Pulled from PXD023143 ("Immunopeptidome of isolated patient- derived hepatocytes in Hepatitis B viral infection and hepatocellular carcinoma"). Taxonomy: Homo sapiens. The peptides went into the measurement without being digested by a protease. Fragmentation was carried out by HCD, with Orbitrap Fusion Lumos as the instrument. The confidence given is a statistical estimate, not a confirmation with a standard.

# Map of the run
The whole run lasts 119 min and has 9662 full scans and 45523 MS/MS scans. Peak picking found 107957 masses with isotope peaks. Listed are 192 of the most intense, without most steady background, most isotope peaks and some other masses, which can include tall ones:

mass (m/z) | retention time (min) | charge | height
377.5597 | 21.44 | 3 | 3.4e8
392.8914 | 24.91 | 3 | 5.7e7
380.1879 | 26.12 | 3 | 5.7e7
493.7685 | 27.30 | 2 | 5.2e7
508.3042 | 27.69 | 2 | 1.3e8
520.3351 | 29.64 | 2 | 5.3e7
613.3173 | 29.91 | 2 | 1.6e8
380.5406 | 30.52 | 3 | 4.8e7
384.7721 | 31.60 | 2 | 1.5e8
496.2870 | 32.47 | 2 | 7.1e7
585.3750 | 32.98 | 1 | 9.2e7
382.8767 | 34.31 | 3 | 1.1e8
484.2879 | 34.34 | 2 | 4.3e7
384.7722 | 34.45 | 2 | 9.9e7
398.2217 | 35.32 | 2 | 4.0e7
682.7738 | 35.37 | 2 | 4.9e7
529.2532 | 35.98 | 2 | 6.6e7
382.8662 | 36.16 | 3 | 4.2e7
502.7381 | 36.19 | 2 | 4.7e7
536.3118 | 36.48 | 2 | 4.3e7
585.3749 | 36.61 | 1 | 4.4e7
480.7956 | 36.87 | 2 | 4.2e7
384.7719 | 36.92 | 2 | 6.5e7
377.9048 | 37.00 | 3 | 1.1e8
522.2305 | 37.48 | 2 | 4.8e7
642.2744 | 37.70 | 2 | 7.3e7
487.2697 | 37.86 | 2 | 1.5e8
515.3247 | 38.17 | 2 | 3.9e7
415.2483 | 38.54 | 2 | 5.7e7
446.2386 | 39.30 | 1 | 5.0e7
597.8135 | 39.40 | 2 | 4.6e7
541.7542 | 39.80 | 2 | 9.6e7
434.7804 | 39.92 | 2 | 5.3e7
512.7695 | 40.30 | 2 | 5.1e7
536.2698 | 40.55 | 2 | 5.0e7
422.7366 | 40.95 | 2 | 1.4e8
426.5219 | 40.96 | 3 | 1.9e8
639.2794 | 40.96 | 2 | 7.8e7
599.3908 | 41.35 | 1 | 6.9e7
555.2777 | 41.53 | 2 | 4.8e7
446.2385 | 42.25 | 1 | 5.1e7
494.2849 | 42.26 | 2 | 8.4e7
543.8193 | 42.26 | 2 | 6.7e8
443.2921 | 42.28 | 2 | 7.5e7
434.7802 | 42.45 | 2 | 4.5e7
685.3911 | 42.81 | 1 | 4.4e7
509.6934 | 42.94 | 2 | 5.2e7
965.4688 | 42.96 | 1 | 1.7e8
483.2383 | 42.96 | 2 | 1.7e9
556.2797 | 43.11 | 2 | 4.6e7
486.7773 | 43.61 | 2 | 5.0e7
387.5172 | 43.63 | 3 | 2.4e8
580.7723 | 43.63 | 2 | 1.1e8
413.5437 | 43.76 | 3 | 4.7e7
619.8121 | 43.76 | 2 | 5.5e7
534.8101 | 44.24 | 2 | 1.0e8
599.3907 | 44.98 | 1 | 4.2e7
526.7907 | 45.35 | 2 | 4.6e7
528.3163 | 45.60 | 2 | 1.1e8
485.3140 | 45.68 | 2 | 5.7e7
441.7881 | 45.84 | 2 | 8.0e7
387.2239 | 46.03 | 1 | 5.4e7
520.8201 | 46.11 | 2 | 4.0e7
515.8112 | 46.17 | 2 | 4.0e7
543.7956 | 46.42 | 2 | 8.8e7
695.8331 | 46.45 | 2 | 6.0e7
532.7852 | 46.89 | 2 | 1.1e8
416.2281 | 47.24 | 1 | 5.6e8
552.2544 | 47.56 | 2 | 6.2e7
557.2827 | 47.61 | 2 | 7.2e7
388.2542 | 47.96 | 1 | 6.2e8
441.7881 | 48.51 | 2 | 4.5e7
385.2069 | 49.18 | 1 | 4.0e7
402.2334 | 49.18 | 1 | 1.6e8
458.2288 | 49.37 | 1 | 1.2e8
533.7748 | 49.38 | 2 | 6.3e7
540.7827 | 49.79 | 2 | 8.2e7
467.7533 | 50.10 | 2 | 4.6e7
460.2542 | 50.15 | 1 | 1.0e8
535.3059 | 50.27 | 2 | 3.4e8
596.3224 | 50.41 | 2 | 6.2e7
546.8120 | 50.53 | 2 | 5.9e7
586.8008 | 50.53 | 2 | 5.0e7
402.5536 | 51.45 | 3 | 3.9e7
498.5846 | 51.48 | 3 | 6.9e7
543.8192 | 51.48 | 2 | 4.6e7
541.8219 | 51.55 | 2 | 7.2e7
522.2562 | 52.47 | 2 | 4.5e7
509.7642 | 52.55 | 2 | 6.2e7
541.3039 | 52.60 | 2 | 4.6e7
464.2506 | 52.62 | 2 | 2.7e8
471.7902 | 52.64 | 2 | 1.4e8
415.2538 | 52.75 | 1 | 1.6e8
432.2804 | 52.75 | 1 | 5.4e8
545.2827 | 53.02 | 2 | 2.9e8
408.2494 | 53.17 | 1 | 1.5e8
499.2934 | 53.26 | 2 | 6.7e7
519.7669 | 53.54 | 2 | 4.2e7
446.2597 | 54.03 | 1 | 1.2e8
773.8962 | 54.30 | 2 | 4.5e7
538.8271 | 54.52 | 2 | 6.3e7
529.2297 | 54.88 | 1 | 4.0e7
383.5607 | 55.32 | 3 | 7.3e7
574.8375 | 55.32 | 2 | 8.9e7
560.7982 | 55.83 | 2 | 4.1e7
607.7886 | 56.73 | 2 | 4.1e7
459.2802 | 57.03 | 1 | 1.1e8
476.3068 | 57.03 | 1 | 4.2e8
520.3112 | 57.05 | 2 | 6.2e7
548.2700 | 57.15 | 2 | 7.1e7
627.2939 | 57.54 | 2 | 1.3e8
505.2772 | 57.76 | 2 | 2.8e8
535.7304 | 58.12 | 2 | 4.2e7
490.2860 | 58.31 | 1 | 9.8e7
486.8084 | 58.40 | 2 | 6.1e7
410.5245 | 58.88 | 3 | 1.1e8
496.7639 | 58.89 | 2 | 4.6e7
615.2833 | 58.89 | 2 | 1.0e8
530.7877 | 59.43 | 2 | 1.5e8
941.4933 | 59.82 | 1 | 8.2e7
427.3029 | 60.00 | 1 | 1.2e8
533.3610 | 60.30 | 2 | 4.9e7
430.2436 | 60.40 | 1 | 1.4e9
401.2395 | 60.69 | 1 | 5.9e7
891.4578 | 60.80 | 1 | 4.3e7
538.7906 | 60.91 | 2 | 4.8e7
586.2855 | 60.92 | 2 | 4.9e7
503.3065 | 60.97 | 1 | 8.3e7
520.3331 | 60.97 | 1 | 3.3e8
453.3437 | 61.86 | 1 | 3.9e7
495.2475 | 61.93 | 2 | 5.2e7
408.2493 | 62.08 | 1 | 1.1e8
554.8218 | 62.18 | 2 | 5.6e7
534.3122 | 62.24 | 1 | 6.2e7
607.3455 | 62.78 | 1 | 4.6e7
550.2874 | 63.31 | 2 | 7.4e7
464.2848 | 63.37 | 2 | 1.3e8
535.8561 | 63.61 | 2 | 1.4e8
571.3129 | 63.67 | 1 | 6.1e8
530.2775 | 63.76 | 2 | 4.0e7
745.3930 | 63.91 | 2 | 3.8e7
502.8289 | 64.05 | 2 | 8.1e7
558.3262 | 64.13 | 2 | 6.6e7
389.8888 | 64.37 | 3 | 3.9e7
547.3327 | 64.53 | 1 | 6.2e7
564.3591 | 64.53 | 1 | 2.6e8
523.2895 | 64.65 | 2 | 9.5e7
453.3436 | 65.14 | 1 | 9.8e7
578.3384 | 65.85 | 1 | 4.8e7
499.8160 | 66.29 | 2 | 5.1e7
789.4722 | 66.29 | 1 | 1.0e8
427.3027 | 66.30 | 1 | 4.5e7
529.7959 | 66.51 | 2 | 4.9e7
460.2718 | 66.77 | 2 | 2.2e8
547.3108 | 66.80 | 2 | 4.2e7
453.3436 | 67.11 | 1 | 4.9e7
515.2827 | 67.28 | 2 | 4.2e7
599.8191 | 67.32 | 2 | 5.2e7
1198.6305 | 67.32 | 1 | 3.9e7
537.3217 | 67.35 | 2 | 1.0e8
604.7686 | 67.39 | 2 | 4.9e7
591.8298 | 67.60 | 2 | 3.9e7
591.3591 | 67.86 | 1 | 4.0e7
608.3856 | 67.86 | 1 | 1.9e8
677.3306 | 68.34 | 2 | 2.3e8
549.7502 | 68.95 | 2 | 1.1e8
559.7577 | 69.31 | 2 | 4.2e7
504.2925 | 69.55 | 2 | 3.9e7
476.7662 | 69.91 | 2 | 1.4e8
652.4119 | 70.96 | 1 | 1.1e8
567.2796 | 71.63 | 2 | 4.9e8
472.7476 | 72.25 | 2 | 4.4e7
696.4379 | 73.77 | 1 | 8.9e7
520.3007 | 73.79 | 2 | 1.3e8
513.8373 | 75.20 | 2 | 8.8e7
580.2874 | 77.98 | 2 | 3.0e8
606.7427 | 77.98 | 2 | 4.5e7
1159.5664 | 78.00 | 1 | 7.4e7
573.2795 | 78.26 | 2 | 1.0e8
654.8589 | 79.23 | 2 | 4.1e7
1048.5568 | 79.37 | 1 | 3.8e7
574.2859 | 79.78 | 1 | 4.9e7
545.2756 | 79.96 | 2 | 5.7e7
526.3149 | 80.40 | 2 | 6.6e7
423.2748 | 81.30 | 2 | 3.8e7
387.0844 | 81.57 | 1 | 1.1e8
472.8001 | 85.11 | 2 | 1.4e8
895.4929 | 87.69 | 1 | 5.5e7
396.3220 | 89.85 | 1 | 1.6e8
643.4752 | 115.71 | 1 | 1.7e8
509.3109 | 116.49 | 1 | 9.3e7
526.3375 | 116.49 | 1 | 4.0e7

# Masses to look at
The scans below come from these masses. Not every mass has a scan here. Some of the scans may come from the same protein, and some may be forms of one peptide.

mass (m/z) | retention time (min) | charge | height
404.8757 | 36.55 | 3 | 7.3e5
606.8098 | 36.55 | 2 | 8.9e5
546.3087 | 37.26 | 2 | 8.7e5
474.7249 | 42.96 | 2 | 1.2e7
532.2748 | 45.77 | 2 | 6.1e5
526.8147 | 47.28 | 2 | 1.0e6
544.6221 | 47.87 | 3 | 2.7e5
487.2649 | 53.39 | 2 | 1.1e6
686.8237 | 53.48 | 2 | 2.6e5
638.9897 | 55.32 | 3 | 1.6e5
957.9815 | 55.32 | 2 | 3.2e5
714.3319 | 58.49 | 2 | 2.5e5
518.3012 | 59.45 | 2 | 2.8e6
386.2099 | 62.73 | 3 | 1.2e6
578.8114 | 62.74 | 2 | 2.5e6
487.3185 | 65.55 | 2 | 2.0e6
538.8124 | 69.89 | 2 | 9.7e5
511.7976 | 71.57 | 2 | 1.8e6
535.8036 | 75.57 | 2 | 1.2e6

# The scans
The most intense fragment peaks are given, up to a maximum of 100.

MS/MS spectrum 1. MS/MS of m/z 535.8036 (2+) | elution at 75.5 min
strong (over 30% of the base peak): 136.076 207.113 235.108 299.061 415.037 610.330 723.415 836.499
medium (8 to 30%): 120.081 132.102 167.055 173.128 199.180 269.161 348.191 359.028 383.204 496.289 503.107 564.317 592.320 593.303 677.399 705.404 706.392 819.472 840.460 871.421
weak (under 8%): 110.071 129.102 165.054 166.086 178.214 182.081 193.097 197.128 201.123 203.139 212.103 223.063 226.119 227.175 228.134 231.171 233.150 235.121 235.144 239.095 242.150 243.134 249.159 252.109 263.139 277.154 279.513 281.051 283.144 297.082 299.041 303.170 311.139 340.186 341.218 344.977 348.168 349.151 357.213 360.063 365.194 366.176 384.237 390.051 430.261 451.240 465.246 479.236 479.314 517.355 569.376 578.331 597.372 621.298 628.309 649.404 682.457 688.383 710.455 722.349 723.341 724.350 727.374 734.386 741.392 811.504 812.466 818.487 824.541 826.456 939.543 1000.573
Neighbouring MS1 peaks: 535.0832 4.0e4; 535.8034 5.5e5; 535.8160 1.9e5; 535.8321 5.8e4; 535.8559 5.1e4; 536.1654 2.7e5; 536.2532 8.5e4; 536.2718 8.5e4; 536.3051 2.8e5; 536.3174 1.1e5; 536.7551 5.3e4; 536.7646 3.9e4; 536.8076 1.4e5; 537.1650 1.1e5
Interpreted peaks: 132.102 [y1], 269.161 [y2], 383.204 [y3], 496.289 [y4], 610.330 [y5], 723.415 [y6], 836.499 [y7], 235.108 [b2], 348.191 [b3], 365.194 [y3-H2O], 366.176 [y3-NH3], 593.303 [y5-NH3], 706.392 [y6-NH3], 819.472 [y7-NH3], 207.113 [a2], 199.180 [internal LL-CO], 227.175 [internal LL], 228.134 [internal LN], 249.159 [internal YL-CO], 252.109 [internal NH], 277.154 [internal YL], 341.218 [internal LLN], 479.236 [internal NLNH], 110.071 [H immonium], 136.076 [Y immonium]
Sequence: AYLLNLNHL
Chance of being right: 99%
Another precursor seems to contribute: RIIDVITQI, 2+, precursor 535.83. Ions: 597.372 [b5], 688.383 [y6], 710.455 [b6], 811.504 [b7]

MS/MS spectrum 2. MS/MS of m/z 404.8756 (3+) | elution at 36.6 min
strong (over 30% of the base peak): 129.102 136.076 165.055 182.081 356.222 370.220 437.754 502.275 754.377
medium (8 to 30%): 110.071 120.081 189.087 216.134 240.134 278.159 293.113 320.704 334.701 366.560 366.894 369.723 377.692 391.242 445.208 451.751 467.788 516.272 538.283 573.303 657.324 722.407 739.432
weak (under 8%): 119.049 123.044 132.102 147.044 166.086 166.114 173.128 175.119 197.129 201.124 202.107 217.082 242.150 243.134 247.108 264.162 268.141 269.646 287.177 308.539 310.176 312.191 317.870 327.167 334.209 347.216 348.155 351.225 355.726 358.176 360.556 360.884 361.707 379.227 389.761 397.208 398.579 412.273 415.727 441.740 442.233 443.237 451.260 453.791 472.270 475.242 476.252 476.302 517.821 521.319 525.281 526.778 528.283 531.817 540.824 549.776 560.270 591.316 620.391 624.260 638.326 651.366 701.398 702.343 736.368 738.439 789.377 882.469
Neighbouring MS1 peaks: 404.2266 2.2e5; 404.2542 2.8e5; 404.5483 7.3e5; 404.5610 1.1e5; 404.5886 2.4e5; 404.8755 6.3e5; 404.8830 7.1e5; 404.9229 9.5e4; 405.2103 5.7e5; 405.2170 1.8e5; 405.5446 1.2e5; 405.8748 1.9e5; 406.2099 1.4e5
Interpreted peaks: 182.081 [y1], 278.159 [b4 2+], 334.701 [b5 2+], 739.432 [b6], 370.220 [b6 2+], 451.751 [b7 2+], 516.272 [b8 2+], 293.113 [y2-H2O], 538.283 [b4-NH3], 269.646 [b4-NH3 2+], 651.366 [b5-NH3], 722.407 [b6-NH3], 361.707 [b6-NH3 2+], 443.237 [b7-NH3 2+], 136.076 [Y immonium]
Sequence: RRQNIAYEY
Chance of being right: 99%
Another precursor seems to contribute: LSEKPPYSKY, 3+, precursor 404.55. Ions: 201.124 [b2], 310.176 [y2], 397.208 [y3], 560.270 [y4], 657.324 [y5], 754.377 [y6], 882.469 [y7]

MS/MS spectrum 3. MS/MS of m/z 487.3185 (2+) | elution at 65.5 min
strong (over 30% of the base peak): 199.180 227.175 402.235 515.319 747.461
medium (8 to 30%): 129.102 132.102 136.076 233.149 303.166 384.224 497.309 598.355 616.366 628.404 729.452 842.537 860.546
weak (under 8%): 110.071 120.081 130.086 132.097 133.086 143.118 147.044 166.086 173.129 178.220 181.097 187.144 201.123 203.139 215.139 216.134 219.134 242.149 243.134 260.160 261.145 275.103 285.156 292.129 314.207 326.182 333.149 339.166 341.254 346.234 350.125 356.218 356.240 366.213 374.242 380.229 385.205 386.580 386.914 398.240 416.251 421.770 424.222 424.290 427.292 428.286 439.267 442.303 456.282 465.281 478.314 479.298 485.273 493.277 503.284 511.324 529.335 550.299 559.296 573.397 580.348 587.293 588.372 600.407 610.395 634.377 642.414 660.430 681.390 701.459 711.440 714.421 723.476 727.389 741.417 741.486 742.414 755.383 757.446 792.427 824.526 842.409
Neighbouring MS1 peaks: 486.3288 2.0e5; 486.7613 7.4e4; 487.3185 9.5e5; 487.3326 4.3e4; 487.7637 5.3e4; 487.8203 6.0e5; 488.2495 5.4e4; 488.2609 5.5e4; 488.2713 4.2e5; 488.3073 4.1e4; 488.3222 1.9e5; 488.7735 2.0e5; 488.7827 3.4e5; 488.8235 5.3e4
Interpreted peaks: 132.102 [y1], 233.149 [y2], 346.234 [y3], 573.397 [y5], 660.430 [y6], 747.461 [y7], 860.546 [y8], 227.175 [b2], 314.207 [b3], 529.335 [b5], 628.404 [b6], 741.486 [b7], 842.537 [b8], 421.770 [b8 2+], 215.139 [y2-H2O], 427.292 [y4-H2O], 642.414 [y6-H2O], 729.452 [y7-H2O], 511.324 [b5-H2O], 610.395 [b6-H2O], 723.476 [b7-H2O], 824.526 [b8-H2O], 199.180 [a2], 600.407 [a6], 478.314 [precursor-H2O 2+], 173.129 [internal LS-CO], 201.123 [internal LS], 216.134 [internal SK], 285.156 [internal SSK-H2O], 303.166 [internal SSK], 341.254 [internal KVL], 402.235 [internal SSKV], 416.251 [internal LSSK], 428.286 [internal SKVL], 442.303 [internal KVLT]
Sequence: ILSSKVLTI
Chance of being right: 99%

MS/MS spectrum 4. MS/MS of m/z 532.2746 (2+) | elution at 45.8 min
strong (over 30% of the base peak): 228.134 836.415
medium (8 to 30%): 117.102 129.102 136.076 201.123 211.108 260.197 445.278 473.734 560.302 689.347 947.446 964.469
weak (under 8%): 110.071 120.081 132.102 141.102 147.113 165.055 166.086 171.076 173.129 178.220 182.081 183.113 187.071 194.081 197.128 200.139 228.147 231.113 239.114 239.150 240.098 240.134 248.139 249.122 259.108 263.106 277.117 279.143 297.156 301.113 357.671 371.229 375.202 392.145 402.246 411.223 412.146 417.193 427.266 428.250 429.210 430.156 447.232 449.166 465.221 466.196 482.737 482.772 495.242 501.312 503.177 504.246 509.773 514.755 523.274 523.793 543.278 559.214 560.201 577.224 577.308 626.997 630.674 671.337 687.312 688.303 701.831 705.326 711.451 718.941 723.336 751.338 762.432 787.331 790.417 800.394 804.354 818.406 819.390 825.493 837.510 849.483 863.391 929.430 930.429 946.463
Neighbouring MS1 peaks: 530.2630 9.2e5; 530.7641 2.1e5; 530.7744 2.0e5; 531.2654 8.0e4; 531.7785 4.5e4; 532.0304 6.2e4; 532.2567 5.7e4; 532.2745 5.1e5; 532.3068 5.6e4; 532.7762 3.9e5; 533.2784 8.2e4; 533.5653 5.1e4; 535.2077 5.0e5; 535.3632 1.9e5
Interpreted peaks: 132.102 [y1], 260.197 [y2], 445.278 [y4], 560.302 [y5], 689.347 [y6], 836.415 [y7], 964.469 [y8], 482.737 [y8 2+], 228.134 [b2], 375.202 [b3], 504.246 [b4], 804.354 [b7], 371.229 [y3-NH3], 427.266 [y4-H2O], 428.250 [y4-NH3], 543.278 [y5-NH3], 671.337 [y6-H2O], 818.406 [y7-H2O], 819.390 [y7-NH3], 946.463 [y8-H2O], 947.446 [y8-NH3], 473.734 [y8-H2O 2+], 211.108 [b2-NH3], 787.331 [b7-NH3], 200.139 [a2], 523.274 [precursor-H2O 2+], 249.122 [internal FE-CO], 259.108 [internal FE-H2O], 277.117 [internal FE], 301.113 [internal DGQ], 392.145 [internal FED], 429.210 [internal DGQK], 430.156 [internal EDGQ], 449.166 [internal FEDG], 120.081 [F immonium]
Sequence: VQFEDGQKI
Chance of being right: 99%

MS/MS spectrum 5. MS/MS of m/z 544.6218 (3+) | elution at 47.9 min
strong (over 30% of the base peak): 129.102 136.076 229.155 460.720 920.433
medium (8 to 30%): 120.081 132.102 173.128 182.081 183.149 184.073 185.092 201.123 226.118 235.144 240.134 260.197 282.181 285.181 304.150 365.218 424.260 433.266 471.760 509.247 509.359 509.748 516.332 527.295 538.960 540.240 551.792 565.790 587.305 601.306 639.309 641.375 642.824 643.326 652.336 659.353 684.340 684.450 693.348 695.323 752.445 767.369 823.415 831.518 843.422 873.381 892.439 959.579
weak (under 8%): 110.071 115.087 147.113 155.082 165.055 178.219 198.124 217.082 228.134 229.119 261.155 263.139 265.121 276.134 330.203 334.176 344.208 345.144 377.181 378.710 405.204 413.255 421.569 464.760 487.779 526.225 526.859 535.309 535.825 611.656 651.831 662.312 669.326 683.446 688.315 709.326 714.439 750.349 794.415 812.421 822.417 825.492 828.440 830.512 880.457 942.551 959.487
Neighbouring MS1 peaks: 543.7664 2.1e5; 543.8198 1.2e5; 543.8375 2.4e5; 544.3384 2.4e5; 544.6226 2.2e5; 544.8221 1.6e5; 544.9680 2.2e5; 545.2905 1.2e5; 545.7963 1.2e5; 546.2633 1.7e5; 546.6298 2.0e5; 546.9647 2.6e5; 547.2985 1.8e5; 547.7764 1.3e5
Interpreted peaks: 132.102 [y1], 229.155 [y2], 330.203 [y3], 695.323 [b7], 920.433 [b9], 460.720 [b9 2+], 509.247 [b10 2+], 565.790 [b11 2+], 601.306 [b12 2+], 651.831 [b13 2+], 642.824 [b13-H2O 2+], 693.348 [b14-H2O 2+], 892.439 [a9], 282.181 [internal PLA], 110.071 [H immonium], 509.748 [b10 2+ iso1], 652.336 [b13 2+ iso1]
Sequence: AERHGGSPQPLATTPL
Chance of being right: 99%

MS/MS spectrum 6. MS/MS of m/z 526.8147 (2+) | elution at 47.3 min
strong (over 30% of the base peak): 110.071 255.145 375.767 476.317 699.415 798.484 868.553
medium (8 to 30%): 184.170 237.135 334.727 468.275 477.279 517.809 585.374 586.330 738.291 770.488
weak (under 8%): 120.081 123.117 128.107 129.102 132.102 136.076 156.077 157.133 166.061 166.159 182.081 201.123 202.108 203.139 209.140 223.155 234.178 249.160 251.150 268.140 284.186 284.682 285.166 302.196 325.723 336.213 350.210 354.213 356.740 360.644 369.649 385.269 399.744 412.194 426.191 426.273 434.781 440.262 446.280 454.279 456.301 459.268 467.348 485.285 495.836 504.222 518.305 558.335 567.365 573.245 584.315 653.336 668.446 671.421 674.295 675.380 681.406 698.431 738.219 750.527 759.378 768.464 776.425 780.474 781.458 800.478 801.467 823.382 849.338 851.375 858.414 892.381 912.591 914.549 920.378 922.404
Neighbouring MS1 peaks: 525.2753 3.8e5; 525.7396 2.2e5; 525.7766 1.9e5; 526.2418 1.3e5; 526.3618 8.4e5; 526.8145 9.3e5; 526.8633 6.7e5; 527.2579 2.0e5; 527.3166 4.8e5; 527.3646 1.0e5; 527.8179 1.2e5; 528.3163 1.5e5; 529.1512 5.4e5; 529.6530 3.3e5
Interpreted peaks: 255.145 [y2], 354.213 [y3], 768.464 [y7], 285.166 [b2], 586.330 [b5], 699.415 [b6], 350.210 [b6 2+], 798.484 [b7], 399.744 [b7 2+], 468.275 [b8 2+], 237.135 [y2-H2O], 268.140 [b2-NH3], 681.406 [b6-H2O], 780.474 [b7-H2O], 781.458 [b7-NH3], 459.268 [b8-H2O 2+], 558.335 [a5], 671.421 [a6], 770.488 [a7], 517.809 [precursor-H2O 2+], 518.305 [precursor-NH3 2+], 201.123 [internal SL], 110.071 [H immonium]
Sequence: QRTSLIVHV
Chance of being right: 99%

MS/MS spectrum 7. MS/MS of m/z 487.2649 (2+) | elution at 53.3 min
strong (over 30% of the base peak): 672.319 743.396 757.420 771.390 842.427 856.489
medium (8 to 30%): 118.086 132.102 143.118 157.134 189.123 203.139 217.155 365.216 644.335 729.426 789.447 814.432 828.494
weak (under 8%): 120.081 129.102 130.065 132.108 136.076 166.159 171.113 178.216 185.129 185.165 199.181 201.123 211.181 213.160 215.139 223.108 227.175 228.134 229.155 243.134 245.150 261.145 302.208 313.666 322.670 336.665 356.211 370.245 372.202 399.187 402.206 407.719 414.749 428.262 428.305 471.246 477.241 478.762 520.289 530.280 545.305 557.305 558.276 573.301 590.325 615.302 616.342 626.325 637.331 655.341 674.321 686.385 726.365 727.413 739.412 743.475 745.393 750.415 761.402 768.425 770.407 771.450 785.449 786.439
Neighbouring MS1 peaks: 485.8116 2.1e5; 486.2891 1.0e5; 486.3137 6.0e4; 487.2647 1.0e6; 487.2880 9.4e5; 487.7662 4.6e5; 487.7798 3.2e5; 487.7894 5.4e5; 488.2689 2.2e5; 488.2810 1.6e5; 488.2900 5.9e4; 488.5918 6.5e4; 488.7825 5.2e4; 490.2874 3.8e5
Interpreted peaks: 132.102 [y1], 203.139 [y2], 302.208 [y3], 471.246 [b3], 558.276 [b4], 615.302 [b5], 672.319 [b6], 336.665 [b6 2+], 771.390 [b7], 842.427 [b8], 185.129 [y2-H2O], 530.280 [a4], 743.396 [a7], 814.432 [a8], 228.134 [internal GVA]
Sequence: RQWSGGVAI
Chance of being right: 99%

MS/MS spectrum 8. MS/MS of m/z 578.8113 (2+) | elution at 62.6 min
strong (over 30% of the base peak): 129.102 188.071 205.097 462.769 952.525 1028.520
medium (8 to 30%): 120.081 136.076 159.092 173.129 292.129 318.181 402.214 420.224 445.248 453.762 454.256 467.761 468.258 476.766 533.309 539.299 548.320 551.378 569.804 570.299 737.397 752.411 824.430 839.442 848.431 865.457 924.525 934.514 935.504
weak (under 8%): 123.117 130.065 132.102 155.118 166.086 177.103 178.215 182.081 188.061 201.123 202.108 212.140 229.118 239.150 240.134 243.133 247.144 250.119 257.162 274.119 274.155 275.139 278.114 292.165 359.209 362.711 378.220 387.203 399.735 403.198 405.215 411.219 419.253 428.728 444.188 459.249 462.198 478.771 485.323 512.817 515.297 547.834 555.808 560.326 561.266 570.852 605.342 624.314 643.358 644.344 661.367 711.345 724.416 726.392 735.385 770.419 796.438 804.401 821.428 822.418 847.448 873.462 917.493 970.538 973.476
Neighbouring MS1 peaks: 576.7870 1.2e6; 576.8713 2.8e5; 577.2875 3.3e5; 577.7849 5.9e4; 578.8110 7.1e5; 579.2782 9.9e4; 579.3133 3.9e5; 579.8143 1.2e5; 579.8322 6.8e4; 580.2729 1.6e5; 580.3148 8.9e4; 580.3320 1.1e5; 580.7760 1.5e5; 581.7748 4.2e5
Interpreted peaks: 205.097 [y1], 318.181 [y2], 405.215 [y3], 737.397 [y6], 865.457 [y7], 1028.520 [y8], 292.165 [b2], 420.224 [b3], 548.320 [b4], 605.342 [b5], 752.411 [b6], 839.442 [b7], 952.525 [b8], 476.766 [b8 2+], 387.203 [y3-H2O], 847.448 [y7-H2O], 848.431 [y7-NH3], 274.155 [b2-H2O], 275.139 [b2-NH3], 402.214 [b3-H2O], 403.198 [b3-NH3], 735.385 [b6-NH3], 821.428 [b7-H2O], 822.418 [b7-NH3], 411.219 [b7-H2O 2+], 934.514 [b8-H2O], 935.504 [b8-NH3], 467.761 [b8-H2O 2+], 468.258 [b8-NH3 2+], 724.416 [a6], 924.525 [a8], 569.804 [precursor-H2O 2+], 570.299 [precursor-NH3 2+], 173.129 [internal SL-CO], 201.123 [internal SL], 257.162 [internal QK], 292.129 [internal YQ], 120.081 [F immonium], 136.076 [Y immonium], 159.092 [W immonium]
Sequence: KYQKGFSLW
Chance of being right: 99%

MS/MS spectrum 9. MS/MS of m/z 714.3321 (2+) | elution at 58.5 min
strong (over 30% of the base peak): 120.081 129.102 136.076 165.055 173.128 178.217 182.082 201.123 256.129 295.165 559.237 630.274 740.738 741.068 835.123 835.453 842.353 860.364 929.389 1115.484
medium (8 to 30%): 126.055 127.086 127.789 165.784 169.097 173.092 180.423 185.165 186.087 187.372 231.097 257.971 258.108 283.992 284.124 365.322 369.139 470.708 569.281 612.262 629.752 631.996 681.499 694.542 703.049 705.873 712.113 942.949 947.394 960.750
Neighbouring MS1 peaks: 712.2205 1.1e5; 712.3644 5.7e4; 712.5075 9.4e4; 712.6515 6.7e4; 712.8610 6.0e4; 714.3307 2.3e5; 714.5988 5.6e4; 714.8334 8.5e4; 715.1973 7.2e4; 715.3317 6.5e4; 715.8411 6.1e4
Interpreted peaks: 182.082 [y1], 295.165 [y2], 173.092 [b2], 559.237 [b5], 630.274 [b6], 860.364 [b8], 947.394 [b9], 284.124 [b3-H2O], 612.262 [b6-H2O], 842.353 [b8-H2O], 929.389 [b9-H2O], 1115.484 [b11-H2O], 136.076 [Y immonium]
Sequence: ATEEQATESVSLY
Chance of being right: 99%

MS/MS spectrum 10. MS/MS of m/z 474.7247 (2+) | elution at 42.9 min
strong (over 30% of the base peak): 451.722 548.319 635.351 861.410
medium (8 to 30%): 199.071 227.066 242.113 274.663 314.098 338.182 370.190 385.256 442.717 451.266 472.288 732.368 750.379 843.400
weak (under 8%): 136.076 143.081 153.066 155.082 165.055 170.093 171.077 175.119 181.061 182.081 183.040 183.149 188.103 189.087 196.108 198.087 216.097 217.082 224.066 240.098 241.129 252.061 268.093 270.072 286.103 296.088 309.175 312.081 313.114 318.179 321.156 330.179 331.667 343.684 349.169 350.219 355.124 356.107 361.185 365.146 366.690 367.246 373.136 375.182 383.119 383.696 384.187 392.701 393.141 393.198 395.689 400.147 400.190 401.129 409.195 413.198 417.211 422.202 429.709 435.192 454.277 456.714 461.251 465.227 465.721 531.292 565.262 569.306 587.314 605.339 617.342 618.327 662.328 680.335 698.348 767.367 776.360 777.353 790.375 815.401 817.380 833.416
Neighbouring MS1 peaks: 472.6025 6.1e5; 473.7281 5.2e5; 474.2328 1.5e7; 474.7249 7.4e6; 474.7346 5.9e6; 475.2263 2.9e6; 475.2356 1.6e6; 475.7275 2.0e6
Interpreted peaks: 182.081 [y1], 338.182 [y2], 548.319 [y4], 274.663 [y4 2+], 750.379 [y6], 199.071 [b2], 286.103 [b3], 401.129 [b4], 767.367 [b7], 384.187 [b7 2+], 321.156 [y2-NH3], 531.292 [y4-NH3], 732.368 [y6-H2O], 366.690 [y6-H2O 2+], 181.061 [b2-H2O], 268.093 [b3-H2O], 383.119 [b4-H2O], 375.182 [b7-H2O 2+], 171.077 [a2], 373.136 [a4], 465.721 [precursor-H2O 2+], 367.246 [internal LPR], 136.076 [Y immonium]
Sequence: [-17.0265]-QSSDLPRY
Chance of being right: 55%
Other candidates: [-17.0265]-QSSDPLRY (25%)
Two adjacent residues could be the other way round.

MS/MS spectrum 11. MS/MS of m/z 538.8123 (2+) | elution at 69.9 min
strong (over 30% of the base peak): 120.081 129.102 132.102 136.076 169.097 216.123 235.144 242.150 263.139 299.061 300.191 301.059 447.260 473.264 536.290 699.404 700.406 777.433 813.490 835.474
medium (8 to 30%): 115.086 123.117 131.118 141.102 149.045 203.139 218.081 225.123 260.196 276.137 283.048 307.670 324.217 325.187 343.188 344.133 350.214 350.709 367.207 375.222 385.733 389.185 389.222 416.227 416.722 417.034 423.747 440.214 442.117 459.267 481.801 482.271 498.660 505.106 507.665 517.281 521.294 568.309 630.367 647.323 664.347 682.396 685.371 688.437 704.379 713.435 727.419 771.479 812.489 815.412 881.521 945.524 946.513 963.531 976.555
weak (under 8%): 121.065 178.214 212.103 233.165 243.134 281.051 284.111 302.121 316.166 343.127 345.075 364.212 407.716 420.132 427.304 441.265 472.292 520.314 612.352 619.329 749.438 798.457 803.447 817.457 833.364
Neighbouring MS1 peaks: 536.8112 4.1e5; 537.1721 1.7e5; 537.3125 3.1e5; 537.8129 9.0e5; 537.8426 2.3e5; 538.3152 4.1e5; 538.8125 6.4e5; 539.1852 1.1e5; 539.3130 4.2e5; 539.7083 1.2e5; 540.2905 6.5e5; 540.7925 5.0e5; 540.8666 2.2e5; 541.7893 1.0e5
Interpreted peaks: 132.102 [y1], 203.139 [y2], 300.191 [y3], 447.260 [y4], 688.437 [y6], 835.474 [y7], 963.531 [y8], 482.271 [y8 2+], 242.150 [b2], 389.185 [b3], 517.281 [b4], 630.367 [b5], 777.433 [b6], 389.222 [b6 2+], 945.524 [b8], 473.264 [b8 2+], 771.479 [y7-CH4SO], 946.513 [y8-NH3], 225.123 [b2-NH3], 325.187 [b3-CH4SO], 612.352 [b5-H2O], 713.435 [b6-CH4SO], 881.521 [b8-CH4SO], 749.438 [a6], 316.166 [internal FPA], 536.290 [internal M[+15.9949]KIF], 120.081 [F immonium]
Sequence: IQM[+15.9949]KIFPAL
Chance of being right: 99%

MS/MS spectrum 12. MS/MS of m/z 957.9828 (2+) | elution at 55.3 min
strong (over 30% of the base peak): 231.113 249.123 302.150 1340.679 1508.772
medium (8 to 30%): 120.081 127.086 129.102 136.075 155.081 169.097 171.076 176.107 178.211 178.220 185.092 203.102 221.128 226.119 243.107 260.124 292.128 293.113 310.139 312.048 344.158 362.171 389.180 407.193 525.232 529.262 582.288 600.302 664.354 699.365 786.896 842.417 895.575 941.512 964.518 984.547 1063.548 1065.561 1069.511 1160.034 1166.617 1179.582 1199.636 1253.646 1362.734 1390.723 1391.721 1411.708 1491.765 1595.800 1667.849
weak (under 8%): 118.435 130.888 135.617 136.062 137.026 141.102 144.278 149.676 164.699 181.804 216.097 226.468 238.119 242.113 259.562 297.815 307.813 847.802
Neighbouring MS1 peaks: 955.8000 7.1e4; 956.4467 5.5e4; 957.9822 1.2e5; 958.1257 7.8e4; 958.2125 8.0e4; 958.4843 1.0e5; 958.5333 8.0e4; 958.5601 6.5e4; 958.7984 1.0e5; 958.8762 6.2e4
Interpreted peaks: 310.139 [y2], 525.232 [y4], 964.518 [y8], 1065.561 [y9], 1166.617 [y10], 1253.646 [y11], 1340.679 [y12], 1411.708 [y13], 1508.772 [y14], 1595.800 [y15], 249.123 [b2], 407.193 [b4], 1390.723 [b14], 1491.765 [b15], 292.128 [y2-H2O], 293.113 [y2-NH3], 231.113 [b2-H2O], 302.150 [b3-H2O], 389.180 [b4-H2O], 221.128 [a2], 1362.734 [a14], 141.102 [internal PA-CO], 169.097 [internal PA], 185.092 [internal SP], 203.102 [internal TT], 216.097 [internal TN], 242.113 [internal TAS-H2O], 243.107 [internal NQ], 260.124 [internal TAS], 344.158 [internal TNQ], 120.081 [F immonium], 136.075 [Y immonium], 1391.721 [b14 iso1]
Sequence: FTASPASSTTARVITNQY
Chance of being right: 99%

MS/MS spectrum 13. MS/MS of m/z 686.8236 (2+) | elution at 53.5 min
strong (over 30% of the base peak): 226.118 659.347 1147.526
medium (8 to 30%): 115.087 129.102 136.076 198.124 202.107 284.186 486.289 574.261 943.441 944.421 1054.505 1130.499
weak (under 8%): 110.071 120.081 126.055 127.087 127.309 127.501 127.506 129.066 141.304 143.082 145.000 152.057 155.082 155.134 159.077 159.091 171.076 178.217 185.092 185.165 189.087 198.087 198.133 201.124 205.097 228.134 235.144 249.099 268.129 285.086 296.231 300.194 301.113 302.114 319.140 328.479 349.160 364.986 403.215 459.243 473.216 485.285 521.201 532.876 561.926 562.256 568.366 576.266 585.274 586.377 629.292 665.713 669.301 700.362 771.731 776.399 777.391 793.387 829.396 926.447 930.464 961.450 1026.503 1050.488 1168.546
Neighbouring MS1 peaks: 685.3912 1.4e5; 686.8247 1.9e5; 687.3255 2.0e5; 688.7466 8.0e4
Interpreted peaks: 205.097 [y1], 319.140 [y2], 1147.526 [y9], 574.261 [y9 2+], 226.118 [b2], 926.447 [b8], 1054.505 [b9], 1168.546 [b10], 302.114 [y2-NH3], 1130.499 [y9-NH3], 629.292 [y10-H2O 2+], 576.266 [b10-NH3 2+], 198.124 [a2], 1026.503 [a9], 127.087 [internal PG-CO], 155.082 [internal PG], 120.081 [F immonium], 159.091 [W immonium]
Sequence: PQPGRENFQNW
Chance of being right: 99%

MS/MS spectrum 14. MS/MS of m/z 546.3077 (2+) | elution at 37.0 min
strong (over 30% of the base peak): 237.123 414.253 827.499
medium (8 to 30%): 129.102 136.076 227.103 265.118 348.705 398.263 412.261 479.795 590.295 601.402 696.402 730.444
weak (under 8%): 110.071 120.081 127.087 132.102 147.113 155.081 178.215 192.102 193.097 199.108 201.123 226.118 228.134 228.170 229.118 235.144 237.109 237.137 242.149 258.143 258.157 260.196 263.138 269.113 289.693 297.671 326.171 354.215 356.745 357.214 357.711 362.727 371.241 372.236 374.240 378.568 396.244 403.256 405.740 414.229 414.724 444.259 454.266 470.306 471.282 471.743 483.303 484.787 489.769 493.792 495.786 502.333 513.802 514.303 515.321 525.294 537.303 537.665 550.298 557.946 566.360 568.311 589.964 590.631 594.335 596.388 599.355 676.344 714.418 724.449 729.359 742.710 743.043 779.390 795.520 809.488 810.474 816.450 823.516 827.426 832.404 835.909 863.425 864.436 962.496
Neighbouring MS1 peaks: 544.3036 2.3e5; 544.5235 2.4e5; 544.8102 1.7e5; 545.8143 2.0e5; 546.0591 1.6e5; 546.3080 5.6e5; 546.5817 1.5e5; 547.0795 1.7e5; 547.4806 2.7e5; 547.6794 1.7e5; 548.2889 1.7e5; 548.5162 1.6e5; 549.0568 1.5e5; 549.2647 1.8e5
Interpreted peaks: 132.102 [y1], 260.196 [y2], 374.240 [y3], 502.333 [y4], 601.402 [y5], 730.444 [y6], 827.499 [y7], 414.253 [y7 2+], 495.786 [y8 2+], 265.118 [b2], 357.214 [y3-NH3], 809.488 [y7-H2O], 810.474 [y7-NH3], 405.740 [y7-NH3 2+], 237.123 [a2], 537.303 [precursor-H2O 2+], 199.108 [internal PE-CO], 201.123 [internal EV-CO], 227.103 [internal PE], 228.170 [internal VK], 229.118 [internal EV], 326.171 [internal PEV], 371.241 [internal KNK], 454.266 [internal PEVK], 470.306 [internal VKNK], 568.311 [internal PEVKN], 696.402 [internal PEVKNK], 136.076 [Y immonium]
Sequence: TYPEVKNKL
Chance of being right: 99%

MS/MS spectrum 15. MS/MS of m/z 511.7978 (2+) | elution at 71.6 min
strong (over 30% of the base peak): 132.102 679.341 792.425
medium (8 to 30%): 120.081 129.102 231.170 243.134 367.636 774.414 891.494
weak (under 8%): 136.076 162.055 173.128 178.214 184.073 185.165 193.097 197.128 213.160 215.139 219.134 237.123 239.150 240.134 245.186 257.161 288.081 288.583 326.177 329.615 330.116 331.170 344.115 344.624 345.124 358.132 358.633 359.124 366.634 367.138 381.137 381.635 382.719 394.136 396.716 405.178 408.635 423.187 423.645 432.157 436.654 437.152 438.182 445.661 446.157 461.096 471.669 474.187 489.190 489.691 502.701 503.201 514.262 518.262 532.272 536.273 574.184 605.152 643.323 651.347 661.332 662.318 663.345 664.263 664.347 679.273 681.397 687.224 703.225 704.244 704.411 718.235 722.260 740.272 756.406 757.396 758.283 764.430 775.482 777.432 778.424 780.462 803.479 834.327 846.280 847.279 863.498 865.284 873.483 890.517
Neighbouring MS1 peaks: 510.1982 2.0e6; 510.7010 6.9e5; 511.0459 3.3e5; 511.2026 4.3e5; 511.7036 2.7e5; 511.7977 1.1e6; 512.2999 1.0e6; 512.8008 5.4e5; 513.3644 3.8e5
Interpreted peaks: 132.102 [y1], 231.170 [y2], 257.161 [b2], 532.272 [b5], 679.341 [b6], 792.425 [b7], 396.716 [b7 2+], 891.494 [b8], 213.160 [y2-H2O], 239.150 [b2-H2O], 240.134 [b2-NH3], 514.262 [b5-H2O], 661.332 [b6-H2O], 662.318 [b6-NH3], 331.170 [b6-H2O 2+], 774.414 [b7-H2O], 873.483 [b8-H2O], 651.347 [a6], 764.430 [a7], 863.498 [a8], 423.187 [internal STSF], 120.081 [F immonium]
Sequence: KQSTSFLVL
Chance of being right: 99%

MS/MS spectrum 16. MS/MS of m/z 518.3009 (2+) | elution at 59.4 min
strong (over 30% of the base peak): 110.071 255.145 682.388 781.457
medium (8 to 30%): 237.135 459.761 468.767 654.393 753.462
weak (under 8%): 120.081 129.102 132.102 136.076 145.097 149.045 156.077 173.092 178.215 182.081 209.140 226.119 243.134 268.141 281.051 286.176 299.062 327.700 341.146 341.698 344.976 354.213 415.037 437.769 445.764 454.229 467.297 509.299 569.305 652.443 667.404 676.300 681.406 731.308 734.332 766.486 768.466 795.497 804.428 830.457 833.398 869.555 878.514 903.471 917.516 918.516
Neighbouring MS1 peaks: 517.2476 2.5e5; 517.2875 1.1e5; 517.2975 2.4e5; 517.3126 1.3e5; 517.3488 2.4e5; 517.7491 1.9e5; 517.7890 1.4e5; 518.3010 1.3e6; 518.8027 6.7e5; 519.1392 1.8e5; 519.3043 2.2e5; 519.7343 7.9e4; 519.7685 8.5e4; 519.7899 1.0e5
Against scan 6, the neutral mass is about 17.03 Da lighter. The peaks in common include that scan's y2, y3 and y7. Shifted by that mass, divided by the ion's charge: scan 6's b2 to 268.141, b5 to 569.305, b6 to 682.388, b6 2+ to 341.698, b7 to 781.457.
Interpreted peaks: 255.145 [y2], 354.213 [y3], 467.297 [y4], 768.466 [y7], 268.141 [b2], 569.305 [b5], 682.388 [b6], 341.698 [b6 2+], 781.457 [b7], 918.516 [b8], 459.761 [b8 2+], 237.135 [y2-H2O], 654.393 [a6], 753.462 [a7], 509.299 [precursor-H2O 2+], 110.071 [H immonium]
Sequence: [-17.0265]-QRTSLIVHV
Chance of being right: 99%

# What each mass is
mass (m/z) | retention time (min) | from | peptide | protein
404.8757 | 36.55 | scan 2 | RRQNIAYEY | IQGAP2
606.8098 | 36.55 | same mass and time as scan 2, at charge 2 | RRQNIAYEY | IQGAP2
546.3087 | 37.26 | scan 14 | TYPEVKNKL | IQGAP2
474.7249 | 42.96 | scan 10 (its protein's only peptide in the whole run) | [-17.0265]-QSSDLPRY (uncertain) | ZNF285, if the peptide is right (rests on one peptide)
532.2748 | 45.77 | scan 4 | VQFEDGQKI | PRKAR1A
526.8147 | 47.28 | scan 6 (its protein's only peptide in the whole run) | QRTSLIVHV | ZNF146 (rests on one peptide)
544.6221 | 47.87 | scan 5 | AERHGGSPQPLATTPL | SRRM2
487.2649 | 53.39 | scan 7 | RQWSGGVAI | SVEP1
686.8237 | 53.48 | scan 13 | PQPGRENFQNW | TAGLN2
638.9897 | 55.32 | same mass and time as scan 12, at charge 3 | FTASPASSTTARVITNQY | PDLIM1
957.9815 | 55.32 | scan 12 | FTASPASSTTARVITNQY | PDLIM1
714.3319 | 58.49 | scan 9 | ATEEQATESVSLY | TRAM1
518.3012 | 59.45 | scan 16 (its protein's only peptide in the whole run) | [-17.0265]-QRTSLIVHV | ZNF146 (rests on one peptide)
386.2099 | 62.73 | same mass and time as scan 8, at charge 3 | KYQKGFSLW | TRAM1
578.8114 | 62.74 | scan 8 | KYQKGFSLW | TRAM1
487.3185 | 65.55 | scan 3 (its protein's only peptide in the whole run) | ILSSKVLTI | PARP16 (rests on one peptide)
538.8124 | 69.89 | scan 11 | IQM[+15.9949]KIFPAL | CEPT1
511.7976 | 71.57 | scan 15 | KQSTSFLVL | PDLIM1
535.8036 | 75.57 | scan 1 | AYLLNLNHL | TRAM1

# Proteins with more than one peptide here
- Scans 1, 8 and 9: 3 peptides of Translocating chain-associated membrane protein 1 (TRAM1, Q15629). These scans cover residues 61-73, 210-218 and 245-253 of its 374 residues.
- Scans 2 and 14: 2 peptides of Ras GTPase-activating-like protein IQGAP2 (IQGAP2, Q13576). These scans cover residues 32-40 and 1036-1044 of its 1575 residues.
- Scans 12 and 15: 2 peptides of PDZ and LIM domain protein 1 (PDLIM1, O00151). These scans cover residues 127-144 and 211-219 of its 329 residues.